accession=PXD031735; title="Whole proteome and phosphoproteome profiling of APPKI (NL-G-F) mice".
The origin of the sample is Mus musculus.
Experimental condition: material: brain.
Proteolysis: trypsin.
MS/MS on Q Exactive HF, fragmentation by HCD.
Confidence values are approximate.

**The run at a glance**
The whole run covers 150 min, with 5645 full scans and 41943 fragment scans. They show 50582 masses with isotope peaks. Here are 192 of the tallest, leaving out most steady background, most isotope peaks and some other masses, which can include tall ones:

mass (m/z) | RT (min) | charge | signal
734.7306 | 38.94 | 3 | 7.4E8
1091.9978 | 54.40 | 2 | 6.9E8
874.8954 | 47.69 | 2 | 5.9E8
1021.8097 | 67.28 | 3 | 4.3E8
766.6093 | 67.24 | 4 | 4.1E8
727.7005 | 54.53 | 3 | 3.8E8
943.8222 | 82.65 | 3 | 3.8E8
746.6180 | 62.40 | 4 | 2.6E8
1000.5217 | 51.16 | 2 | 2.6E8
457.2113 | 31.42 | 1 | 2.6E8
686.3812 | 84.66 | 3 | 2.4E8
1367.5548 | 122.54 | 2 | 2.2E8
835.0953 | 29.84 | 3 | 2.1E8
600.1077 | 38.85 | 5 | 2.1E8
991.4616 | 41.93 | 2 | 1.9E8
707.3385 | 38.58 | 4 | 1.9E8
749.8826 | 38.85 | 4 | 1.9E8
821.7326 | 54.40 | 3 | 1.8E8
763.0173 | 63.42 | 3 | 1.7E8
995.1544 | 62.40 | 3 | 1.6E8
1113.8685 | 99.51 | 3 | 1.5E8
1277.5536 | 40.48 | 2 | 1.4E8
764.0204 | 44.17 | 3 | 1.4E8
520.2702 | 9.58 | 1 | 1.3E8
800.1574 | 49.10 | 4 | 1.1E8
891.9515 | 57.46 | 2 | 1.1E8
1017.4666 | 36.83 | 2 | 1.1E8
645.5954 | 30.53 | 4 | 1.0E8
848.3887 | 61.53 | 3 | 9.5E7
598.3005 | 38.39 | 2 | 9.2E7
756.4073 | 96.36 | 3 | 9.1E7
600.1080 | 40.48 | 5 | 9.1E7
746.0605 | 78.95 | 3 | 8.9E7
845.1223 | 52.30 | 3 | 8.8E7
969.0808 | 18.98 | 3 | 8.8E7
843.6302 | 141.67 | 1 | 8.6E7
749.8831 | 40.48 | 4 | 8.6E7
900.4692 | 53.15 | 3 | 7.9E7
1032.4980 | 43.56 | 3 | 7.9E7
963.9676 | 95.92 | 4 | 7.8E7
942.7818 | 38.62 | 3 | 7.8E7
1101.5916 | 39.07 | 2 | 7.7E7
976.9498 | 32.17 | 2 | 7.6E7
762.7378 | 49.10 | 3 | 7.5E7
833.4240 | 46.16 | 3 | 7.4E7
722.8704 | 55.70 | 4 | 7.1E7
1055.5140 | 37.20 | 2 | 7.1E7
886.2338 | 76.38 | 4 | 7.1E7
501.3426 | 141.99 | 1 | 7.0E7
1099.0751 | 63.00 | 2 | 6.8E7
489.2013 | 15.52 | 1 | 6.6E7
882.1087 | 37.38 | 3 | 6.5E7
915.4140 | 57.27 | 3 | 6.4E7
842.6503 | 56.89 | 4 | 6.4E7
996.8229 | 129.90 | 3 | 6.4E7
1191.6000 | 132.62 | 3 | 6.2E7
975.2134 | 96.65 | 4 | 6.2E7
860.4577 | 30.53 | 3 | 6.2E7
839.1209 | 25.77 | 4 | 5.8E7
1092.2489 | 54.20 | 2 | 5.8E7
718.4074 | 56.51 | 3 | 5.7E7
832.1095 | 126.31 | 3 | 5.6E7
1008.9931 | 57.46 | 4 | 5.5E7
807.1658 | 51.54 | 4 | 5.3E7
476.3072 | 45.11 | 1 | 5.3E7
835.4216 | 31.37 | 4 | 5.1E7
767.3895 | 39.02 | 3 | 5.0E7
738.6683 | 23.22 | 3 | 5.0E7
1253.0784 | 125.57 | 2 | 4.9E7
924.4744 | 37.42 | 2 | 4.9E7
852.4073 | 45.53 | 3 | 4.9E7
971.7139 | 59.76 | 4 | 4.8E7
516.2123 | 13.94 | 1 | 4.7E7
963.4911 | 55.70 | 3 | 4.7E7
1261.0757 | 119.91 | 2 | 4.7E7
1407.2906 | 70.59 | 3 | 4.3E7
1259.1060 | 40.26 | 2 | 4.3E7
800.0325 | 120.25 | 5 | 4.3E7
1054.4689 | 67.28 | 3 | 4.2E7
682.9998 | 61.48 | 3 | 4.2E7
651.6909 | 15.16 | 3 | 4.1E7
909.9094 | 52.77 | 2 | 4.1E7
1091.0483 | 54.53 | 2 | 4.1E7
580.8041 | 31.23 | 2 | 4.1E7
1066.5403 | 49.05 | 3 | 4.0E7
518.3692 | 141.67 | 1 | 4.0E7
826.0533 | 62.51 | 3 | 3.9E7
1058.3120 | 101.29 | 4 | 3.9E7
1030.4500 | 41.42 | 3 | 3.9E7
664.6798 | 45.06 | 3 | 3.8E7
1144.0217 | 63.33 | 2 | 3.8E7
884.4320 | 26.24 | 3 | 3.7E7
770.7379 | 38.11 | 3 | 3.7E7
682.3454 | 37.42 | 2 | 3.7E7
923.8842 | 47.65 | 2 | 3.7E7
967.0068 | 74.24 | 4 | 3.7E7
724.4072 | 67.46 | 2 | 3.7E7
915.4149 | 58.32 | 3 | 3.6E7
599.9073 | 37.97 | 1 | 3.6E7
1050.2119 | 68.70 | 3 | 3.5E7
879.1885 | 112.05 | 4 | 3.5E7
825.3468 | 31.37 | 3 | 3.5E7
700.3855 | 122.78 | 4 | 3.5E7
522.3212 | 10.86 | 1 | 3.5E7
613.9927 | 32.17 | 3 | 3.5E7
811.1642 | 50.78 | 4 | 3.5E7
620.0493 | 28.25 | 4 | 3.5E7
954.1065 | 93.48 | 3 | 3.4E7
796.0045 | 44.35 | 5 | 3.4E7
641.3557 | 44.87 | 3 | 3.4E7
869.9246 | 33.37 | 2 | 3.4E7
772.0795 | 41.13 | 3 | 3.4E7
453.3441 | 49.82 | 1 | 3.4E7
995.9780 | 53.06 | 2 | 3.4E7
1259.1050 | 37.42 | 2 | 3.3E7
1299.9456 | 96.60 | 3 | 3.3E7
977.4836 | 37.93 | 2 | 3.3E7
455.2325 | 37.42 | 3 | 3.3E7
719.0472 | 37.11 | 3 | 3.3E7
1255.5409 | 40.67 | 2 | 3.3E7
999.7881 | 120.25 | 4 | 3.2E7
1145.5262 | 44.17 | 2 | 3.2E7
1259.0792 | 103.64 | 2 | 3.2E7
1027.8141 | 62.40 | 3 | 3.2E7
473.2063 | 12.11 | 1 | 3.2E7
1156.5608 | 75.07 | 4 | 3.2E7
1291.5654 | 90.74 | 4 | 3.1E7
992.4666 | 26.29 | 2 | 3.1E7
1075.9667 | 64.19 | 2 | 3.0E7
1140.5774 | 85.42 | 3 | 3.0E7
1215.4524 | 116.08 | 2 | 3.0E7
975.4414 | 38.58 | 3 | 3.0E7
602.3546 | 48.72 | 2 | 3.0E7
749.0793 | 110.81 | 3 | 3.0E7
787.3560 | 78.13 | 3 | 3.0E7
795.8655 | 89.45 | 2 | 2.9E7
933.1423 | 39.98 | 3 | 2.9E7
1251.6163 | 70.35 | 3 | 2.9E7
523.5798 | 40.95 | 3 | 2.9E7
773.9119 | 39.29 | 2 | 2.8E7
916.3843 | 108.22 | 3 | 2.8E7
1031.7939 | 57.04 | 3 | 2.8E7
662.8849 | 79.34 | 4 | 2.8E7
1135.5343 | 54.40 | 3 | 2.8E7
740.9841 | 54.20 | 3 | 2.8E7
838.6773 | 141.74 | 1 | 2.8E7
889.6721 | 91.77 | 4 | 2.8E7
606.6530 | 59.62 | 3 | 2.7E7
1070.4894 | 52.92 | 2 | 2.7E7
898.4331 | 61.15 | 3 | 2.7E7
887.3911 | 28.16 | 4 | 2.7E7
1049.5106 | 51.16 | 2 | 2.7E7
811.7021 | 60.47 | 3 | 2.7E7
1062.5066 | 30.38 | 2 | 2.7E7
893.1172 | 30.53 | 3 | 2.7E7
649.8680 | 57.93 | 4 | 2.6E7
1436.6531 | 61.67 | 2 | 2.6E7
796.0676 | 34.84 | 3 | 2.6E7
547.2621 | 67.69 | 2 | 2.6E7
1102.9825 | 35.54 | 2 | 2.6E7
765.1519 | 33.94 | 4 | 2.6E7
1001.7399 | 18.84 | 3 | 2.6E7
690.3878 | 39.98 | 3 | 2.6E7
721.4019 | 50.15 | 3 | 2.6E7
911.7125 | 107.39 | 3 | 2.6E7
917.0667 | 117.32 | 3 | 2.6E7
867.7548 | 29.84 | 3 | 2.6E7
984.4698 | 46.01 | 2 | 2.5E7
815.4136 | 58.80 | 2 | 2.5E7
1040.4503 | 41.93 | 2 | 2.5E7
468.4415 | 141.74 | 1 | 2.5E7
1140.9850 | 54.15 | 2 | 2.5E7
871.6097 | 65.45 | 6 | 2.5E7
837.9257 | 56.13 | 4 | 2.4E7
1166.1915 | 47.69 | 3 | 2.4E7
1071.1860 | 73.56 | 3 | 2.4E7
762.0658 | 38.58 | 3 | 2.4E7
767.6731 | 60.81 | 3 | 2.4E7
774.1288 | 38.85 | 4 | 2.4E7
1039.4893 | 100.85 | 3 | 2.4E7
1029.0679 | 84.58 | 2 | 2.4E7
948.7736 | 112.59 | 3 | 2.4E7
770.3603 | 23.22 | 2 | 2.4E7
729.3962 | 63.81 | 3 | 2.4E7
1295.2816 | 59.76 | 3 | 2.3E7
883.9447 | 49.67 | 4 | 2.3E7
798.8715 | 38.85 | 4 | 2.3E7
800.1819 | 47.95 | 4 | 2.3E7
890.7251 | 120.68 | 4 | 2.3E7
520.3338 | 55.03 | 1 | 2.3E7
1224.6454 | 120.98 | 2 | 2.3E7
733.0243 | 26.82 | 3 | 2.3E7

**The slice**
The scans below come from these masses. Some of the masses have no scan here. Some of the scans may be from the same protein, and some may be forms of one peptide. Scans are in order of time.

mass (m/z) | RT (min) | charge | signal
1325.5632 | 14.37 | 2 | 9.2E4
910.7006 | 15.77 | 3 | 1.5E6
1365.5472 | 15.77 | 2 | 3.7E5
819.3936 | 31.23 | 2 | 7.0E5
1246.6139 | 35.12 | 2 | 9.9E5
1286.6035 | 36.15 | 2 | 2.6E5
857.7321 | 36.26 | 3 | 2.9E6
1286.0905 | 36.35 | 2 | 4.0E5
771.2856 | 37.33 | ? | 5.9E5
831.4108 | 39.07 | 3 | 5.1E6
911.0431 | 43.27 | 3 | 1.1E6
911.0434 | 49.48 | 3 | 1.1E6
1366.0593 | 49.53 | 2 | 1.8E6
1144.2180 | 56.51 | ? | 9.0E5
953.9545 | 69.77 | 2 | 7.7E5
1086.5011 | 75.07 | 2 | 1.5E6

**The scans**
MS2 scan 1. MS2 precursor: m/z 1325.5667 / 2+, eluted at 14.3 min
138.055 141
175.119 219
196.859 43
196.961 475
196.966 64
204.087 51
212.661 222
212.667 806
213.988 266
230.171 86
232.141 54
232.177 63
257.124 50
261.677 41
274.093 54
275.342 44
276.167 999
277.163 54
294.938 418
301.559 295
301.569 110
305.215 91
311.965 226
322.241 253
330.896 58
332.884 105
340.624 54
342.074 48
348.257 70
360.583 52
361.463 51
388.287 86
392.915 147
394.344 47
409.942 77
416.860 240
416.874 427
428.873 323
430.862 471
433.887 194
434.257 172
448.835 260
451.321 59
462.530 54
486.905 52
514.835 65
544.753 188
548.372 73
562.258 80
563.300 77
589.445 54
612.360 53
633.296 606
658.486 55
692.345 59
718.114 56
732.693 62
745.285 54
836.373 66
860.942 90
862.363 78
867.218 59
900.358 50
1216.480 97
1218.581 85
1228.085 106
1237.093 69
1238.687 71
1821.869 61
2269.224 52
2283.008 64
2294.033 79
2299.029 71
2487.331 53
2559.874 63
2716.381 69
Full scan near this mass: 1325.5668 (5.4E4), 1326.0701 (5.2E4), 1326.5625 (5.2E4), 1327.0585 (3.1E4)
Fragment ions:
175.119,y1 +R
276.167,y2 +T
562.258,y5 +GND
633.296,y6 +A
862.363,y9 +GGD
434.257,b1 +(tmtpro)-E
563.300,b2 +E
692.345,b3 +E
1238.687,b5 +NK(tmtpro)
305.215,whole tag
Assignment: (tmtpro)-EEENK(tmtpro)S(ph)SS(ph)EGGDAGNDTR - 0.40; or (tmtpro)-EEENK(tmtpro)S(ph)S(ph)SEGGDAGNDTR - 0.40; or (tmtpro)-EEENK(tmtpro)SS(ph)S(ph)EGGDAGNDTR - 0.20
The fragments leave the site open.

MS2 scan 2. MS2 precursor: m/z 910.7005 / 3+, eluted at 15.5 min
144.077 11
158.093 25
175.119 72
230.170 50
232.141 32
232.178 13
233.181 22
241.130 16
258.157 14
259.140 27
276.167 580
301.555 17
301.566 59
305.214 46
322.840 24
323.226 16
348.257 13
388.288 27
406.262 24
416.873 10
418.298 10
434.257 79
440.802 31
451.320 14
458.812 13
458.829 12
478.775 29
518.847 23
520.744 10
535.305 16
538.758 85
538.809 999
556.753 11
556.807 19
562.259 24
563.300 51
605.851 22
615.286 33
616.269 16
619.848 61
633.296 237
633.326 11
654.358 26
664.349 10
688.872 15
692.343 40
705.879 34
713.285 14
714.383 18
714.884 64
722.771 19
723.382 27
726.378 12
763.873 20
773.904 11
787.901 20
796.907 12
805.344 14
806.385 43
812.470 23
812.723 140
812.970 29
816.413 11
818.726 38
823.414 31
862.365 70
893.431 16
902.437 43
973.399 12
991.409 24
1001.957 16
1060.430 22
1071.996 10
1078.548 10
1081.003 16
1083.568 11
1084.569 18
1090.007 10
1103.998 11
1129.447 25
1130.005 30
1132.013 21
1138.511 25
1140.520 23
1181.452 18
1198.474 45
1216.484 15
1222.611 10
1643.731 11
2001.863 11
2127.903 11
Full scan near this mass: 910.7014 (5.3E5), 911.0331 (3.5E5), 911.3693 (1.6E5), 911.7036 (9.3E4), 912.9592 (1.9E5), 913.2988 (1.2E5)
Fragment ions:
175.119,y1 +R
276.167,y2 +T
562.259,y5 +GND
633.296,y6 +A
805.344,y8 +GD
862.365,y9 +G
991.409,y10 +E
434.257,b1 +(tmtpro)-E
563.300,b2 +E
692.343,b3 +E
806.385,b4 +N
619.848,b5++ +K(tmtpro)
158.093,y1-NH3
258.157,y2-H2O
259.140,y2-NH3
615.286,y6-H2O
616.269,y6-NH3
973.399,y10-H2O
1060.430,y11-H3PO4
654.358,b6-H3PO4++
406.262,a1
535.305,a2
664.349,a3
305.214,whole tag
Assignment: (tmtpro)-EEENK(tmtpro)S(ph)S(ph)S(ph)EGGDAGNDTR - 0.99

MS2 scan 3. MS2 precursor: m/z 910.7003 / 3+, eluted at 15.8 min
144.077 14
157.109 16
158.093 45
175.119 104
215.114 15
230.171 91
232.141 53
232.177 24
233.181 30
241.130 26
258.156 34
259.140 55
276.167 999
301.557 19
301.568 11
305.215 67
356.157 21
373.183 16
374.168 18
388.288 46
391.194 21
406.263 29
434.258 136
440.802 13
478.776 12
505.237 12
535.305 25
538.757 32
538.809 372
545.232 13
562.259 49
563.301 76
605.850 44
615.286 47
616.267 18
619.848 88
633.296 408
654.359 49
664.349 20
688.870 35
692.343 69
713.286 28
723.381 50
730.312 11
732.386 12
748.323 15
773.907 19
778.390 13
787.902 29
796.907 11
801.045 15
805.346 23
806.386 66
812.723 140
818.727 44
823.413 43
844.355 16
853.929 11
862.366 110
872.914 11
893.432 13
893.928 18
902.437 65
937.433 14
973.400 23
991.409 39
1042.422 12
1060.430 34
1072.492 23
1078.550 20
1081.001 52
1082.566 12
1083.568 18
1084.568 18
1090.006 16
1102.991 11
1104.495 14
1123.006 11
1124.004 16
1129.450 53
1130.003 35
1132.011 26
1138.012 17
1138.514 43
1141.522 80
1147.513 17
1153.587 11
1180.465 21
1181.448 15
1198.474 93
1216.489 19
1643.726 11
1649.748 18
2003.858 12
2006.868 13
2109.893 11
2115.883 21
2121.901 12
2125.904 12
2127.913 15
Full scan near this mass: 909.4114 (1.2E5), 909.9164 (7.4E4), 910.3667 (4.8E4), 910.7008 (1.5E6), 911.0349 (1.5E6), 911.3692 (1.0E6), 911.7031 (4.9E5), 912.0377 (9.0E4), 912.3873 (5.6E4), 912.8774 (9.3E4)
The same precursor as scan 2 and at about the same time. The peaks in common include that scan's b5++, y1, y2, y5, y6, y8, y9 and y10.
Fragment ions:
175.119,y1 +R
276.167,y2 +T
391.194,y3 +D
505.237,y4 +N
562.259,y5 +G
633.296,y6 +A
748.323,y7 +D
805.346,y8 +G
862.366,y9 +G
991.409,y10 +E
434.258,b1 +(tmtpro)-E
563.301,b2 +E
692.343,b3 +E
806.386,b4 +N
619.848,b5++ +K(tmtpro)
157.109,y1-H2O
158.093,y1-NH3
258.156,y2-H2O
259.140,y2-NH3
373.183,y3-H2O
374.168,y3-NH3
545.232,y5-NH3
615.286,y6-H2O
616.267,y6-NH3
730.312,y7-H2O
844.355,y9-H2O
973.400,y10-H2O
1060.430,y11-H3PO4
654.359,b6-H3PO4++
406.263,a1
535.305,a2
664.349,a3
778.390,a4
305.215,whole tag
Assignment: (tmtpro)-EEENK(tmtpro)S(ph)S(ph)S(ph)EGGDAGNDTR - 0.99

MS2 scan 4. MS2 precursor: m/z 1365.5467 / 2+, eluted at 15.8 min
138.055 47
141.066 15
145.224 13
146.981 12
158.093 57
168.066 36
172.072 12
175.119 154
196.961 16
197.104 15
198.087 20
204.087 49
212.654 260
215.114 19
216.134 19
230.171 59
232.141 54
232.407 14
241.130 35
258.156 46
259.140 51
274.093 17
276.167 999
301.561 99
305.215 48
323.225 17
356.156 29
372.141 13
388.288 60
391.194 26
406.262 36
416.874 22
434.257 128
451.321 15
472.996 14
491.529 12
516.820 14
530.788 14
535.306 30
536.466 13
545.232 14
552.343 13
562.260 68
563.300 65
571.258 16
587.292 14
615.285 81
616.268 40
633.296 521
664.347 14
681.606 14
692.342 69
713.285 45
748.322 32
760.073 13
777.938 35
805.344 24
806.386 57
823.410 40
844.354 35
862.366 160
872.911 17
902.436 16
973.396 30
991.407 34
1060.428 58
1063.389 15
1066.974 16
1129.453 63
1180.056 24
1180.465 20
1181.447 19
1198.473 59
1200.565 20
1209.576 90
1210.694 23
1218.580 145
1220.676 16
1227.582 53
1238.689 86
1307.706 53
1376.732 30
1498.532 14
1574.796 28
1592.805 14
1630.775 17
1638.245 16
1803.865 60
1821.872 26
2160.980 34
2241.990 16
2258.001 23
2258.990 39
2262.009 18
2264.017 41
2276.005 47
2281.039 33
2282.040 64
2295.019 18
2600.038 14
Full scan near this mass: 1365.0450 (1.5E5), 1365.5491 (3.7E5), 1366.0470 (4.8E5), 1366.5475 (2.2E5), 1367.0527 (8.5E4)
Same neutral mass as scan 3, at another charge and at about the same time. Recurring here: that scan's y2, y3, y5, y6, y7, y8, y9 and y10.
Fragment ions:
175.119,y1 +R
276.167,y2 +T
391.194,y3 +D
562.260,y5 +GN
633.296,y6 +A
748.322,y7 +D
805.344,y8 +G
862.366,y9 +G
991.407,y10 +E
434.257,b1 +(tmtpro)-E
563.300,b2 +E
692.342,b3 +E
806.386,b4 +N
1238.689,b5 +K(tmtpro)
158.093,y1-NH3
258.156,y2-H2O
259.140,y2-NH3
545.232,y5-NH3
615.285,y6-H2O
616.268,y6-NH3
844.354,y9-H2O
973.396,y10-H2O
1060.428,y11-H3PO4
1220.676,b5-H2O
1307.706,b6-H3PO4
406.262,a1
535.306,a2
664.347,a3
1210.694,a5
172.072,int(GN)
305.215,whole tag
Assignment: (tmtpro)-EEENK(tmtpro)S(ph)S(ph)S(ph)EGGDAGNDTR - 0.99

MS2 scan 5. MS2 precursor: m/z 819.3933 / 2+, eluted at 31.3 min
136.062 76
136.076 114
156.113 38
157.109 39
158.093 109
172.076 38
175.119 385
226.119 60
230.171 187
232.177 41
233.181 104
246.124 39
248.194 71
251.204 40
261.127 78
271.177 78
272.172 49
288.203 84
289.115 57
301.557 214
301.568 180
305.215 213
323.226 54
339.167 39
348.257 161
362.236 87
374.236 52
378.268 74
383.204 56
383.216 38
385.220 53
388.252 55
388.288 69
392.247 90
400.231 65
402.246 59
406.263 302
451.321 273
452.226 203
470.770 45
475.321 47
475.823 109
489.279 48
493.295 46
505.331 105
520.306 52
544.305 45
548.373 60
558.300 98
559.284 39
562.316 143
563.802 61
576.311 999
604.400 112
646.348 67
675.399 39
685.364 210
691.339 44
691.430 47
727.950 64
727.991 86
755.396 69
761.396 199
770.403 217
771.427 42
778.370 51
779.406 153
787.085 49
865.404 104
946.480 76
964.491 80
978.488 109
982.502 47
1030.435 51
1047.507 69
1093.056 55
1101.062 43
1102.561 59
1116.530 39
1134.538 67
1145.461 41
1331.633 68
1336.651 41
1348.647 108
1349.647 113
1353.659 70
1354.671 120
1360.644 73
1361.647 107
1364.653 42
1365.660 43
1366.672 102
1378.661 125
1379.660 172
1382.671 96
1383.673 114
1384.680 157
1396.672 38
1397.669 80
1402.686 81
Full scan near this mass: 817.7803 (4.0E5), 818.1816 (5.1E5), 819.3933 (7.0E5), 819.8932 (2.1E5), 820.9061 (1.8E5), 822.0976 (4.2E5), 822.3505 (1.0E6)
Fragment ions:
175.119,y1 +R
288.203,y2 +L
402.246,y3 +N
489.279,y4 +S
576.311,y5 +S
691.339,y6 +D
778.370,y7 +S
865.404,y8 +S
978.488,y9 +L
406.263,b1 +(tmtpro)-T
493.295,b2 +S
157.109,y1-H2O
158.093,y1-NH3
271.177,y2-NH3
385.220,y3-NH3
558.300,y5-H2O
559.284,y5-NH3
1047.507,y10-H3PO4
1134.538,y11-H3PO4
562.316,b3-H3PO4
675.399,b4-H3PO4
964.491,b7-H3PO4
378.268,a1
770.403,precursor-H3PO4++
289.115,int(SSN)
305.215,whole tag
Assignment: (tmtpro)-TSS(ph)LSSDSSNLR - 0.99

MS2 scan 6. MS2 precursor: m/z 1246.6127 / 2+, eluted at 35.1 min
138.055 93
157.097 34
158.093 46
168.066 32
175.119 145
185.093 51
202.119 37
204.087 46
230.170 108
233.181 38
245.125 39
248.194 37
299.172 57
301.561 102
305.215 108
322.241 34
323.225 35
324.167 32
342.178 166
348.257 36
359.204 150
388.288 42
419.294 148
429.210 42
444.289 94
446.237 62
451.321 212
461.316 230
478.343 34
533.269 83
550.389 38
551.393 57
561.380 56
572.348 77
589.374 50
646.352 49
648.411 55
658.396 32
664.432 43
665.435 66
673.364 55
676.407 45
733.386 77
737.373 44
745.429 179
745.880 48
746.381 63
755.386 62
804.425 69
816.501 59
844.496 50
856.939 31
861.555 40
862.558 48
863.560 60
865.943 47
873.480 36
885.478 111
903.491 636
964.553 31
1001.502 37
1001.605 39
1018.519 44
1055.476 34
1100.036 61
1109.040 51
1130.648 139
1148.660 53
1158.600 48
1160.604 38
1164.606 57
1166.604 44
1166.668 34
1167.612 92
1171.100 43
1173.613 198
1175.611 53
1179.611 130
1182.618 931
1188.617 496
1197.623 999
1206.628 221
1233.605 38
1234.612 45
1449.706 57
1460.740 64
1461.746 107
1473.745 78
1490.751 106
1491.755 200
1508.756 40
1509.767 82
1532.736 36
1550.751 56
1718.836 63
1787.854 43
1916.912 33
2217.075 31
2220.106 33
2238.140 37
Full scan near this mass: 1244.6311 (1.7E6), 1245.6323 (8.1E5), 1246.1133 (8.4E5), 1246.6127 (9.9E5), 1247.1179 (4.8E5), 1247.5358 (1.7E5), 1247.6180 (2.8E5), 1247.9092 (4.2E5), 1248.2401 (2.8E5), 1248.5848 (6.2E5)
Fragment ions:
175.119,y1 +R
359.204,y3 +PS
446.237,y4 +S
533.269,y5 +S
646.352,y6 +L
733.386,y7 +S
804.425,y8 +A
903.491,y9 +V
1018.519,y10 +D
1233.605,y12 +SQ
461.316,b1 +(tmtpro)-R
589.374,b2 +Q
676.407,b3 +S
158.093,y1-NH3
245.125,y2-NH3
342.178,y3-NH3
429.210,y4-NH3
885.478,y9-H2O
572.348,b2-NH3
658.396,b3-H2O
745.429,b4-H3PO4
844.496,b5-H3PO4
1490.751,b11-H3PO4
745.880,b11-H3PO4++
561.380,a2
648.411,a3
305.215,whole tag
746.381,b11-H3PO4++ isotope
1234.612,y12 isotope
1491.755,b11-H3PO4 isotope
Assignment: (tmtpro)-RQSS(ph)VTSQSQDVASLSSPSR picked at isotope +1 - 0.70; or (tmtpro)-RQS(ph)SVTSQSQDVASLSSPSR picked at isotope +1 - 0.10; or (tmtpro)-RQSSVTS(ph)QSQDVASLSSPSR picked at isotope +1 - 0.05; or (tmtpro)-RQSS(ph)VTSQ(deam)SQDVASLSSPSR - 0.05

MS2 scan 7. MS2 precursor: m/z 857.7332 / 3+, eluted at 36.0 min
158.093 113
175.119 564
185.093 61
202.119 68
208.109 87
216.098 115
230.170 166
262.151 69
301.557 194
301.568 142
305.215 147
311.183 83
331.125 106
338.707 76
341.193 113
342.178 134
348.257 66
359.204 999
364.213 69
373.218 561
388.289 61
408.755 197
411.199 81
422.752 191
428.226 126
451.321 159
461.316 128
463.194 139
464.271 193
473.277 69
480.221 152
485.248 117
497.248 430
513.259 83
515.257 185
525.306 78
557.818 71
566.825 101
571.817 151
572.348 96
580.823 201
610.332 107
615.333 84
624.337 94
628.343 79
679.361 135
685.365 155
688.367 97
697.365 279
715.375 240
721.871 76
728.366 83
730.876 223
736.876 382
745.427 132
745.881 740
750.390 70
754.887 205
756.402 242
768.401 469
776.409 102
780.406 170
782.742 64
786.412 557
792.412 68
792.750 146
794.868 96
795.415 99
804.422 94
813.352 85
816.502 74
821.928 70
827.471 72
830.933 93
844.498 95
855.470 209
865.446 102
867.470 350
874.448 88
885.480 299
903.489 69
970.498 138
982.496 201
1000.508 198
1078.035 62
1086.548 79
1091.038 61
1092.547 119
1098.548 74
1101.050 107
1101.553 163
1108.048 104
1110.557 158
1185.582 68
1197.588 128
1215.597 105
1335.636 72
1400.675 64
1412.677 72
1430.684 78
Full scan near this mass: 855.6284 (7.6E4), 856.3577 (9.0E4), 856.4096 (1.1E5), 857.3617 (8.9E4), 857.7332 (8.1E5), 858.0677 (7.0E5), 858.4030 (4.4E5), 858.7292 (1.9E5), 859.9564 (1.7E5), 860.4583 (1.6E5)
Fragment ions:
175.119,y1 +R
262.151,y2 +S
359.204,y3 +P
813.352,y7
461.316,b1 +(tmtpro)-R
338.707,b3++ +QS
794.868,b11++
158.093,y1-NH3
341.193,y3-H2O
342.178,y3-NH3
428.226,y4-H3PO4
515.257,y5-H3PO4
628.343,y6-H3PO4
715.375,y7-H3PO4
786.412,y8-H3PO4
885.480,y9-H3PO4
1000.508,y10-H3PO4
1215.597,y12-H3PO4
1430.684,y14-H3PO4
572.348,b2-NH3
745.427,b4-H3PO4
373.218,b4-H3PO4++
844.498,b5-H3PO4
422.752,b5-H3PO4++
473.277,b6-H3PO4++
513.259,b6-H2O++
580.823,b8-H3PO4++
624.337,b9-H3PO4++
688.367,b10-H3PO4++
745.881,b11-H3PO4++
795.415,b12-H3PO4++
830.933,b13-H3PO4++
874.448,b14-H3PO4++
185.093,int(PS)
216.098,int(QS)
331.125,int(SQD)
305.215,whole tag
Assignment: (tmtpro)-RQSS(ph)VTSQSQDVASLSS(ph)PSR - 0.95

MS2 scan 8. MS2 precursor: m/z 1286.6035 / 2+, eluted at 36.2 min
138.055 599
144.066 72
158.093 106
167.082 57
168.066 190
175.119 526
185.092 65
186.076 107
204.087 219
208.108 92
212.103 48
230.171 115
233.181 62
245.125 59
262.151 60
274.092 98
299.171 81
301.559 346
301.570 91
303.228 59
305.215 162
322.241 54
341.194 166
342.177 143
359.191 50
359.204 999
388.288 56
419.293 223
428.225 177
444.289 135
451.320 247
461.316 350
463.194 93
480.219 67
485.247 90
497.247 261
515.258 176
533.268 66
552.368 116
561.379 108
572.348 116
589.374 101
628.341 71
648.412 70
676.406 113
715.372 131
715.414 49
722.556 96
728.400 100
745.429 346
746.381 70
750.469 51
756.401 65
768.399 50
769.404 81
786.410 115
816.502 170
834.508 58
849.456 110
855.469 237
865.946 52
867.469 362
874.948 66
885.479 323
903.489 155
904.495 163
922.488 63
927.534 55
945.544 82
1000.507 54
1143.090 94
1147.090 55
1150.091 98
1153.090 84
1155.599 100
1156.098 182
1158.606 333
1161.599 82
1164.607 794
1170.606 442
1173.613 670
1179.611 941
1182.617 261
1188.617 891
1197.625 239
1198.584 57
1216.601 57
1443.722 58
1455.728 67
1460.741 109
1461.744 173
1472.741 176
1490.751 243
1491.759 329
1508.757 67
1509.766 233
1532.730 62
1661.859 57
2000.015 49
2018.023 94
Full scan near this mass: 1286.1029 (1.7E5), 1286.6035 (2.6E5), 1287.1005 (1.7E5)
Fragment ions:
175.119,y1 +R
262.151,y2 +S
359.204,y3 +P
461.316,b1 +(tmtpro)-R
589.374,b2 +Q
676.406,b3 +S
158.093,y1-NH3
245.125,y2-NH3
341.194,y3-H2O
342.177,y3-NH3
428.225,y4-H3PO4
515.258,y5-H3PO4
628.341,y6-H3PO4
715.372,y7-H3PO4
786.410,y8-H3PO4
885.479,y9-H3PO4
1000.507,y10-H3PO4
572.348,b2-NH3
745.429,b4-H3PO4
945.544,b6-H3PO4
1490.751,b11-H3PO4
561.379,a2
648.412,a3
359.191,int(ASLS)
305.215,whole tag
1491.759,b11-H3PO4 isotope
Assignment: (tmtpro)-RQSS(ph)VTSQSQDVASLSS(ph)PSR picked at isotope +1 - 0.35; or (tmtpro)-RQSSVT(ph)SQSQDVASLSS(ph)PSR picked at isotope +1 - 0.20; or (tmtpro)-RQSSVTSQS(ph)QDVASLSS(ph)PSR picked at isotope +1 - 0.15; or (tmtpro)-RQSSVTS(ph)QSQDVASLSS(ph)PSR picked at isotope +1 - 0.10
The fragments leave the site open.

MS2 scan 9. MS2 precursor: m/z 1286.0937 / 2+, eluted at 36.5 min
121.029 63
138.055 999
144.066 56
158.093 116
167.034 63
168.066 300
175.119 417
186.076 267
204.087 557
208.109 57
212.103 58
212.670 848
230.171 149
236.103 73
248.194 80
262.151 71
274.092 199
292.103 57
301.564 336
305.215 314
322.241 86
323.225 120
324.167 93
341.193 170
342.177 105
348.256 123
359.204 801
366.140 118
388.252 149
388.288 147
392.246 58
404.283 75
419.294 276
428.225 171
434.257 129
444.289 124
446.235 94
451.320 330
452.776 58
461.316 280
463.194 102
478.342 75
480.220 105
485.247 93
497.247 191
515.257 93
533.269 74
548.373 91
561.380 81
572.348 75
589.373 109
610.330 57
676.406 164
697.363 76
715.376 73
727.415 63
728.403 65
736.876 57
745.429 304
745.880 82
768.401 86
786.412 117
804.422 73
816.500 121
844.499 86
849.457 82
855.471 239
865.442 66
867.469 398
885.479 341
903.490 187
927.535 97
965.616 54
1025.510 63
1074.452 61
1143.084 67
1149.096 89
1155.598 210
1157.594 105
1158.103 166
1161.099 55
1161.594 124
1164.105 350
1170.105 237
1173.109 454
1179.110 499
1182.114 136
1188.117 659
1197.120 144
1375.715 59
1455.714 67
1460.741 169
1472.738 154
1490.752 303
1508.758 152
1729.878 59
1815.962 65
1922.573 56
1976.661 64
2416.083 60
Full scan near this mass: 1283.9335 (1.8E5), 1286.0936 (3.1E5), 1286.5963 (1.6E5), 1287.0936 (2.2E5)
The same neutral mass as scan 7, in a different charge state. Shared peaks include scan 7's b1, y1, y2 and y3.
Fragment ions:
175.119,y1 +R
262.151,y2 +S
359.204,y3 +P
461.316,b1 +(tmtpro)-R
589.373,b2 +Q
676.406,b3 +S
158.093,y1-NH3
341.193,y3-H2O
342.177,y3-NH3
428.225,y4-H3PO4
515.257,y5-H3PO4
715.376,y7-H3PO4
786.412,y8-H3PO4
885.479,y9-H3PO4
572.348,b2-NH3
745.429,b4-H3PO4
844.499,b5-H3PO4
1025.510,b6-H2O
1375.715,b10-H3PO4
1490.752,b11-H3PO4
745.880,b11-H3PO4++
561.380,a2
305.215,whole tag
Assignment: (tmtpro)-RQSS(ph)VTSQSQDVASLSS(ph)PSR - 0.55; or (tmtpro)-RQSS(ph)VTSQSQDVASLS(ph)SPSR - 0.15; or (tmtpro)-RQSS(ph)VTSQSQDVAS(ph)LSSPSR - 0.10; or (tmtpro)-RQS(ph)SVTSQSQDVASLSS(ph)PSR - 0.05
The fragments leave the site open.

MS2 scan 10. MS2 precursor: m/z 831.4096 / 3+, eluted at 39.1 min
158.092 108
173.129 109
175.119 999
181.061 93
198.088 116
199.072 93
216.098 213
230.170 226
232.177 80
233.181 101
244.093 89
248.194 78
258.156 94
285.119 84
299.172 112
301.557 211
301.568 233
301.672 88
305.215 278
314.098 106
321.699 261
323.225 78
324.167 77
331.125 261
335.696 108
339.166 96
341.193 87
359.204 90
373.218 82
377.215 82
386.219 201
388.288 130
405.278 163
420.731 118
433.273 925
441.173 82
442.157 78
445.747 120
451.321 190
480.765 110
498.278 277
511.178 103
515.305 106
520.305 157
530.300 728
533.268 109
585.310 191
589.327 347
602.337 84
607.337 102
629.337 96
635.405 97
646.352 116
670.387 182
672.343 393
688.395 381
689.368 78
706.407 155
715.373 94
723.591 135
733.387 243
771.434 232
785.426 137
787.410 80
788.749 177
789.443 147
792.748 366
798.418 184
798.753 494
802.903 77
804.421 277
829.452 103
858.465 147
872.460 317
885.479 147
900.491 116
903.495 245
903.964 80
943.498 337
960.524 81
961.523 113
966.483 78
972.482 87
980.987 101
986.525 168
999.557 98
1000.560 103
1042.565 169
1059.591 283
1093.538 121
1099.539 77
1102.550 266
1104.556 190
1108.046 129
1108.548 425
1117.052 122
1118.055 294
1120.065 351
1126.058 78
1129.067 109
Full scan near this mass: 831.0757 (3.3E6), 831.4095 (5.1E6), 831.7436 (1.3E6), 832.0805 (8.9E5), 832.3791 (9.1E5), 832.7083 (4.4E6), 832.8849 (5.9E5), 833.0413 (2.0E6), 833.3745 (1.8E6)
Fragment ions:
175.119,y1 +R
359.204,y3 +PS
533.268,y5 +SS
646.352,y6 +L
733.387,y7 +S
804.421,y8 +A
903.495,y9 +V
158.092,y1-NH3
341.193,y3-H2O
715.373,y7-H2O
885.479,y9-H2O
373.218,b4-H3PO4++
798.418,precursor-H3PO4+++
305.215,whole tag
798.753,precursor-H3PO4+++ isotope
Assignment: (tmtpro)-RQSS(ph)VTSQSQDVASLSSPSR picked at isotope +1 - 0.50; or (tmtpro)-RQS(ph)SVTSQSQDVASLSSPSR picked at isotope +1 - 0.20; or (tmtpro)-RQSSVT(ph)SQSQDVASLSSPSR picked at isotope +1 - 0.05; or (tmtpro)-RQSSVTS(ph)QSQDVASLSSPSR picked at isotope +1 - 0.05
The fragments leave the site open.

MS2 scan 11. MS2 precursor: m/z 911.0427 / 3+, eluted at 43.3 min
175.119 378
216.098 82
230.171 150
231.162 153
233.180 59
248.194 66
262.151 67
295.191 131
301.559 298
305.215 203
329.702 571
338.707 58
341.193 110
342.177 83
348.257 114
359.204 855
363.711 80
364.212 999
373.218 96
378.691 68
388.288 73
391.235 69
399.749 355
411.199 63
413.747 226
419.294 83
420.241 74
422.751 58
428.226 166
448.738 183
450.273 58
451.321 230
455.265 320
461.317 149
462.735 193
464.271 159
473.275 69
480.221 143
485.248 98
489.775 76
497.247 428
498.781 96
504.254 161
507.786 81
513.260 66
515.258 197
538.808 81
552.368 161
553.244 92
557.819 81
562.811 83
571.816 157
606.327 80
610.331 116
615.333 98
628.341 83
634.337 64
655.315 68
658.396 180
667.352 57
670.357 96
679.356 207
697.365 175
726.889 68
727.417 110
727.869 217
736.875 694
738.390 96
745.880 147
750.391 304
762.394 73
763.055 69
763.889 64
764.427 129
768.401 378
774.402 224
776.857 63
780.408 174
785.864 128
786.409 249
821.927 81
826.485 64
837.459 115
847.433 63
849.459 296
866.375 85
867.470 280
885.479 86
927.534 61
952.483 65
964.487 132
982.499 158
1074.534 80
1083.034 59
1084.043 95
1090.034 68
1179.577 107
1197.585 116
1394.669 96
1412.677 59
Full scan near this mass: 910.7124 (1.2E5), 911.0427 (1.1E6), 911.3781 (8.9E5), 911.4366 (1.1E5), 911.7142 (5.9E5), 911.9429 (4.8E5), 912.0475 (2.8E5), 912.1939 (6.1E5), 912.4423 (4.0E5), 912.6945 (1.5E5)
Fragment ions:
175.119,y1 +R
262.151,y2 +S
359.204,y3 +P
461.317,b1 +(tmtpro)-R
231.162,b1++
295.191,b2++ +Q
378.691,b3++ +S(ph)
341.193,y3-H2O
342.177,y3-NH3
428.226,y4-H3PO4
515.258,y5-H3PO4
628.341,y6-H3PO4
786.409,y8-H3PO4
866.375,y8-H2O
885.479,y9-H3PO4
658.396,b3-H3PO4
329.702,b3-H3PO4++
373.218,b4-H3PO4++
422.751,b5-H3PO4++
462.735,b5-H2O++
513.260,b6-H3PO4++
553.244,b6-H2O++
305.215,whole tag
Assignment: (tmtpro)-RQS(ph)SVT(ph)SQS(ph)QDVASLSS(ph)PSR - 0.20; or (tmtpro)-RQS(ph)SVTS(ph)QS(ph)QDVASLSS(ph)PSR - 0.15; or (tmtpro)-RQS(ph)SVT(ph)S(ph)QSQDVASLSS(ph)PSR - 0.15; or (tmtpro)-RQS(ph)SVT(ph)SQSQDVAS(ph)LSS(ph)PSR - 0.10
The fragments leave the site open.

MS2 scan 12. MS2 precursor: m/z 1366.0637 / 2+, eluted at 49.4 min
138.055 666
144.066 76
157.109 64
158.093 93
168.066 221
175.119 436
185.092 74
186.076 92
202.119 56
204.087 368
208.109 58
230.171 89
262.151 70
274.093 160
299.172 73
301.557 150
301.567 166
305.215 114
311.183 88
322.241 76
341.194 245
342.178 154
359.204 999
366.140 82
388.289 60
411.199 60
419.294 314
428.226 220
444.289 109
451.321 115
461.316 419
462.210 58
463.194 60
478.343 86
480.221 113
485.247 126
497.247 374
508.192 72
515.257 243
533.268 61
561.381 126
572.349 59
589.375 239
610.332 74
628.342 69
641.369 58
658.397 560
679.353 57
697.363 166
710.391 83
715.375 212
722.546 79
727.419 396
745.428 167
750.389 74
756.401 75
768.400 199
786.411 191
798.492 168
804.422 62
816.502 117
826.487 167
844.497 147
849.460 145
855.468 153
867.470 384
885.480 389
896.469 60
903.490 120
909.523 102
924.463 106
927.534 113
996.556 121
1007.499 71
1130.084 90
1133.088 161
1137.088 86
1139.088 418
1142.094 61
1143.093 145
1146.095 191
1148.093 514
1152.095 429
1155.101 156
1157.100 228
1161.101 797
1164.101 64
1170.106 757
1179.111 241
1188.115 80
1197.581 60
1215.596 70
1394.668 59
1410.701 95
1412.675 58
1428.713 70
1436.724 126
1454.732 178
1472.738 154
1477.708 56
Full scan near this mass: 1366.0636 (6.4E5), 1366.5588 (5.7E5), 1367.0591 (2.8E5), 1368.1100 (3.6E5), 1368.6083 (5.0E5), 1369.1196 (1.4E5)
Fragment ions:
175.119,y1 +R
262.151,y2 +S
359.204,y3 +P
461.316,b1 +(tmtpro)-R
589.375,b2 +Q
157.109,y1-H2O
158.093,y1-NH3
341.194,y3-H2O
342.178,y3-NH3
428.226,y4-H3PO4
508.192,y4-H2O
515.257,y5-H3PO4
628.342,y6-H3PO4
715.375,y7-H3PO4
786.411,y8-H3PO4
885.480,y9-H3PO4
1215.596,y12-H3PO4
572.349,b2-NH3
658.397,b3-H3PO4
745.428,b4-H3PO4
844.497,b5-H3PO4
924.463,b5-H2O
561.381,a2
305.215,whole tag
Assignment: (tmtpro)-RQS(ph)SVT(ph)S(ph)QSQDVASLSS(ph)PSR - 0.35; or (tmtpro)-RQSS(ph)VT(ph)S(ph)QSQDVASLSS(ph)PSR - 0.20; or (tmtpro)-RQS(ph)SVTS(ph)QS(ph)QDVASLSS(ph)PSR - 0.15; or (tmtpro)-RQSS(ph)VTS(ph)QS(ph)QDVASLSS(ph)PSR - 0.10
The fragments leave the site open.

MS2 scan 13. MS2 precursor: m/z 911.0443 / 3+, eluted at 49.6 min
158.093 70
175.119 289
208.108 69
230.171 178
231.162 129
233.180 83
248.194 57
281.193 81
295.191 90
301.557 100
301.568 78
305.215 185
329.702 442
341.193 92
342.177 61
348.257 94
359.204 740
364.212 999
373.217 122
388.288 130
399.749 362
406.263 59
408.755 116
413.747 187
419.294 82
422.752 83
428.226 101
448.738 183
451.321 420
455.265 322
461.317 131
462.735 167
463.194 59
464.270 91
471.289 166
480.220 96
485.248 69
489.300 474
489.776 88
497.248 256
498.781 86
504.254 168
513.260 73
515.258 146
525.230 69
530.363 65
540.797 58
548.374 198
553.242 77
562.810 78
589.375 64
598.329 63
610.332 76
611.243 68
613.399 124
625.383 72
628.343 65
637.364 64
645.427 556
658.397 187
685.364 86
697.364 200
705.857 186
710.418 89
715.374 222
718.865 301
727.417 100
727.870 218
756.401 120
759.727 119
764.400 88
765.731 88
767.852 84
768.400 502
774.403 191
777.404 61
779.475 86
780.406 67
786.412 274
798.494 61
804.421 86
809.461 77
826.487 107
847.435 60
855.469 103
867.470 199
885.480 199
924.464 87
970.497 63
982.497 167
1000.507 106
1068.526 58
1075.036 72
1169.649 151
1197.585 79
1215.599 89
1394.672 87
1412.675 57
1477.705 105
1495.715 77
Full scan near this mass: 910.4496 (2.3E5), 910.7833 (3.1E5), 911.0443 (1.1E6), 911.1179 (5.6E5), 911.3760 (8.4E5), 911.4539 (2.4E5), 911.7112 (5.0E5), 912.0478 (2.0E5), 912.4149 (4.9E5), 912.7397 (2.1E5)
Relative to scan 7, this peptide measures about 159.93 Da heavier. Shared peaks include that scan's b1, y1 and y3.
Fragment ions:
175.119,y1 +R
359.204,y3 +PS
461.317,b1 +(tmtpro)-R
231.162,b1++
589.375,b2 +Q
295.191,b2++
158.093,y1-NH3
341.193,y3-H2O
342.177,y3-NH3
428.226,y4-H3PO4
515.258,y5-H3PO4
628.343,y6-H3PO4
715.374,y7-H3PO4
786.412,y8-H3PO4
885.480,y9-H3PO4
1000.507,y10-H3PO4
1215.599,y12-H3PO4
658.397,b3-H3PO4
329.702,b3-H3PO4++
373.217,b4-H3PO4++
924.464,b5-H2O
422.752,b5-H3PO4++
462.735,b5-H2O++
513.260,b6-H3PO4++
553.242,b6-H2O++
305.215,whole tag
Assignment: (tmtpro)-RQS(ph)SVT(ph)S(ph)QSQDVASLSS(ph)PSR - 0.60; or (tmtpro)-RQS(ph)S(ph)VT(ph)SQSQDVASLSS(ph)PSR - 0.10; or (tmtpro)-RQS(ph)S(ph)VTS(ph)QSQDVASLSS(ph)PSR - 0.10; or (tmtpro)-RQS(ph)SVT(ph)SQS(ph)QDVASLSS(ph)PSR - 0.05
The fragments leave the site open.

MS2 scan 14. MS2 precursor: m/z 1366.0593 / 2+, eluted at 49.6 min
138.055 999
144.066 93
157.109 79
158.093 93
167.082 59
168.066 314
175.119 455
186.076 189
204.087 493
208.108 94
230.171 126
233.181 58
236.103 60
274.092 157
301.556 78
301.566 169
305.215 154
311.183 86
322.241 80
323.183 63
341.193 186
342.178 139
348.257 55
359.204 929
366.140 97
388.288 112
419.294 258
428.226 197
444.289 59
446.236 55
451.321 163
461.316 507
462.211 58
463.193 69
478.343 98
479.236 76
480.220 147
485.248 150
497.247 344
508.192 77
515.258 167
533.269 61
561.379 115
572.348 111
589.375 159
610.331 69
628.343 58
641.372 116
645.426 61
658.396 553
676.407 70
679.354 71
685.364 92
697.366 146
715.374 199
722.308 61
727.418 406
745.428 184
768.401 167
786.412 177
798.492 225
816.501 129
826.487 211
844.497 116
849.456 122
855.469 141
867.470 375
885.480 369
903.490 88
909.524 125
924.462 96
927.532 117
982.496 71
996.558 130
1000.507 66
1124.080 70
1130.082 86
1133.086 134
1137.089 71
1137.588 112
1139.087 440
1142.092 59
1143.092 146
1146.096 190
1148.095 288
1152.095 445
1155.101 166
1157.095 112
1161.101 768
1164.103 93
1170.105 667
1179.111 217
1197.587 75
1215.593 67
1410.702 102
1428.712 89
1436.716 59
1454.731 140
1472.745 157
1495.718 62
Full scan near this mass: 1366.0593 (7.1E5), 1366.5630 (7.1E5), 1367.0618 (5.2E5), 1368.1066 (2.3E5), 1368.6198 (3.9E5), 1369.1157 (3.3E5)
Fragment ions:
175.119,y1 +R
359.204,y3 +PS
461.316,b1 +(tmtpro)-R
589.375,b2 +Q
676.407,b3 +S
157.109,y1-H2O
158.093,y1-NH3
341.193,y3-H2O
342.178,y3-NH3
428.226,y4-H3PO4
508.192,y4-H2O
515.258,y5-H3PO4
628.343,y6-H3PO4
715.374,y7-H3PO4
786.412,y8-H3PO4
885.480,y9-H3PO4
1000.507,y10-H3PO4
1215.593,y12-H3PO4
572.348,b2-NH3
658.396,b3-H2O
745.428,b4-H3PO4
844.497,b5-H3PO4
924.462,b5-H2O
561.379,a2
305.215,whole tag
Assignment: (tmtpro)-RQSS(ph)VT(ph)S(ph)QSQDVASLSS(ph)PSR - 0.45; or (tmtpro)-RQSS(ph)VTS(ph)QS(ph)QDVASLSS(ph)PSR - 0.15; or (tmtpro)-RQS(ph)SVT(ph)S(ph)QSQDVASLSS(ph)PSR - 0.15; or (tmtpro)-RQSS(ph)VT(ph)SQS(ph)QDVASLSS(ph)PSR - 0.05
The fragments leave the site open.

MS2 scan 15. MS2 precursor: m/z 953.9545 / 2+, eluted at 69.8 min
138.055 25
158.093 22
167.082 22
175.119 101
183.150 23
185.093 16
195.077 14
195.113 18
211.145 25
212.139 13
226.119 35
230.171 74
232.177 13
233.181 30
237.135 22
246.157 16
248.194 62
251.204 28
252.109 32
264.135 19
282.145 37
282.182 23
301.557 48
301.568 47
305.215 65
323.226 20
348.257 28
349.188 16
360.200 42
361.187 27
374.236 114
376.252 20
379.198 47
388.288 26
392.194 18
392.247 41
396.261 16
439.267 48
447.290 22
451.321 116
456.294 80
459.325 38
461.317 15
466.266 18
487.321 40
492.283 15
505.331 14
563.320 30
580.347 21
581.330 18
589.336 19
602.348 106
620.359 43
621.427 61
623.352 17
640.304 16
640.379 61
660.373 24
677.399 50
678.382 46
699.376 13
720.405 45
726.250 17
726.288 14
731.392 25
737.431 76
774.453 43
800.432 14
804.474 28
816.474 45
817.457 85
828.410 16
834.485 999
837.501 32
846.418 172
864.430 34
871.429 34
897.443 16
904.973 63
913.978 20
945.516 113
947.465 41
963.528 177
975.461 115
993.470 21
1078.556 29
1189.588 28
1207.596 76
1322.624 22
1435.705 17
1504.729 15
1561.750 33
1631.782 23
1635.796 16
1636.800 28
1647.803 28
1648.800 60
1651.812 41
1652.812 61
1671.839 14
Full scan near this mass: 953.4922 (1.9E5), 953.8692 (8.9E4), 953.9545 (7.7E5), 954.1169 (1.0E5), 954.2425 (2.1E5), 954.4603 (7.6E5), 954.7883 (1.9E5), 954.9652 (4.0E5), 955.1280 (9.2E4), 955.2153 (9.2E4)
Fragment ions:
175.119,y1 +R
246.157,y2 +A
456.294,y4 +PL
640.379,y6 +PS
737.431,y7 +P
834.485,y8 +P
963.528,y9 +E
1078.556,y10 +D
1207.596,y11 +E
1322.624,y12 +D
1435.705,y13 +L
158.093,y1-NH3
439.267,y4-NH3
623.352,y6-NH3
720.405,y7-NH3
816.474,y8-H2O
817.457,y8-NH3
945.516,y9-H2O
1189.588,y11-H2O
487.321,b2-H3PO4
602.348,b3-H3PO4
731.392,b4-H3PO4
846.418,b5-H3PO4
975.461,b6-H3PO4
904.973,precursor-H3PO4++
167.082,int(PS-H2O)
183.150,int(PL-CO)
185.093,int(PS)
195.113,int(PP)
211.145,int(PL)
264.135,int(PPS-H2O)
282.145,int(PPS)
282.182,int(PLA)
379.198,int(PPPS)
466.266,int(PSPLA)
492.283,int(PPSPL)
563.320,int(PPSPLA)
589.336,int(PPPSPL)
305.215,whole tag
Assignment: (tmtpro)-S(ph)LDEDEPPPSPLAR - 0.90

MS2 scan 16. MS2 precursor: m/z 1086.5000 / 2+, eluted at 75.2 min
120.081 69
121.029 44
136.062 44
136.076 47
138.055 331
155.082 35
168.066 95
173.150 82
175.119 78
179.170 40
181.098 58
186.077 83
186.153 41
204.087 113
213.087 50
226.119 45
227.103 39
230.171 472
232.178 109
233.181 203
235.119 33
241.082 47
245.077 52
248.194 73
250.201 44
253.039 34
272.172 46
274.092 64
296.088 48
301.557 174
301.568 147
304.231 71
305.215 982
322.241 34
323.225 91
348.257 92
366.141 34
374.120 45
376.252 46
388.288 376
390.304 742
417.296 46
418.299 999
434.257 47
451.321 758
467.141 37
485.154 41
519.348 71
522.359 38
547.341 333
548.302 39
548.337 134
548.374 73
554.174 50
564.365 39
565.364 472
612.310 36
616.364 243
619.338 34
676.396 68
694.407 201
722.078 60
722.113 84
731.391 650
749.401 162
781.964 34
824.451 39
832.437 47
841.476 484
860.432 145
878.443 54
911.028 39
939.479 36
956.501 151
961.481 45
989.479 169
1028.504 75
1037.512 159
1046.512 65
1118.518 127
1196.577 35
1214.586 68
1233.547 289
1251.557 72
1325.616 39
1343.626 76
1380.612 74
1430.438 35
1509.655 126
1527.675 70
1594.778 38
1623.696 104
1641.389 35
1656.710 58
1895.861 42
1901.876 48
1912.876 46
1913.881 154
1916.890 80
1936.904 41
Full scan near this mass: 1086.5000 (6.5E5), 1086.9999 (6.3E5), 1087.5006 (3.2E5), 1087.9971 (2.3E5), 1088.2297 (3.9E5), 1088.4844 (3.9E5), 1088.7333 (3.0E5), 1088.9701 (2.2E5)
Fragment ions:
451.321,y1 +K(tmtpro)
565.364,y2 +N
694.407,y3 +E
841.476,y4 +F
956.501,y5 +D
1214.586,y7 +EE
1343.626,y8 +E
418.299,b1 +(tmtpro)-I
547.341,b2 +E
548.337,y2-NH3
676.396,y3-H2O
824.451,y4-NH3
939.479,y5-NH3
1196.577,y7-H2O
1325.616,y8-H2O
1527.675,y10-H3PO4
1656.710,y11-H3PO4
616.364,b3-H3PO4
731.391,b4-H3PO4
860.432,b5-H3PO4
989.479,b6-H3PO4
1118.518,b7-H3PO4
1233.547,b8-H3PO4
1380.612,b9-H3PO4
1509.655,b10-H3PO4
1623.696,b11-H3PO4
390.304,a1
519.348,a2
1037.512,precursor-H3PO4++
245.077,int(DE)
374.120,int(DEE)
120.081,imm(F)
305.215,whole tag
Assignment: (tmtpro)-IES(ph)DEEEDFENK(tmtpro) - 0.99

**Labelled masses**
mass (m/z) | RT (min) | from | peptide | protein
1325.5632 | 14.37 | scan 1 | (tmtpro)-EEENK(tmtpro)S(ph)SS(ph)EGGDAGNDTR (site uncertain) | Hdgfl3
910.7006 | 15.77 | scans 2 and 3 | (tmtpro)-EEENK(tmtpro)S(ph)S(ph)S(ph)EGGDAGNDTR | Hdgfl3
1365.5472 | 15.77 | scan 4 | (tmtpro)-EEENK(tmtpro)S(ph)S(ph)S(ph)EGGDAGNDTR | Hdgfl3
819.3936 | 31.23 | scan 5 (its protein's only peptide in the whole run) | (tmtpro)-TSS(ph)LSSDSSNLR | Dbndd2 (rests on one peptide)
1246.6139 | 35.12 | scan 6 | (tmtpro)-RQSS(ph)VTSQSQDVASLSSPSR picked at isotope +1 (modification uncertain) | Atp2b2
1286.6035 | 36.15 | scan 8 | (tmtpro)-RQSS(ph)VTSQSQDVASLSS(ph)PSR picked at isotope +1 (site uncertain) | Atp2b2
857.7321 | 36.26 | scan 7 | (tmtpro)-RQSS(ph)VTSQSQDVASLSS(ph)PSR | Atp2b2
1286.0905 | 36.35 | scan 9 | (tmtpro)-RQSS(ph)VTSQSQDVASLSS(ph)PSR (site uncertain) | Atp2b2
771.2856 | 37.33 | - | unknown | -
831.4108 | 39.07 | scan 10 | (tmtpro)-RQSS(ph)VTSQSQDVASLSSPSR picked at isotope +1 (only a guess) | Atp2b2, if the peptide is right
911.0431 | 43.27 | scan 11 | (tmtpro)-RQS(ph)SVT(ph)SQS(ph)QDVASLSS(ph)PSR (only a guess) | Atp2b2, if the peptide is right
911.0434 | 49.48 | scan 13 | (tmtpro)-RQS(ph)SVT(ph)S(ph)QSQDVASLSS(ph)PSR (site uncertain) | Atp2b2
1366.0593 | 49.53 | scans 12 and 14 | (tmtpro)-RQSS(ph)VT(ph)S(ph)QSQDVASLSS(ph)PSR (only a guess) | Atp2b2, if the peptide is right
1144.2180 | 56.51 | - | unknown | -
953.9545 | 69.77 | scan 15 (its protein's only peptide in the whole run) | (tmtpro)-S(ph)LDEDEPPPSPLAR | Samd14 (rests on one peptide)
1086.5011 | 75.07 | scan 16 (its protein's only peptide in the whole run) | (tmtpro)-IES(ph)DEEEDFENK(tmtpro) | Rsf1 (rests on one peptide)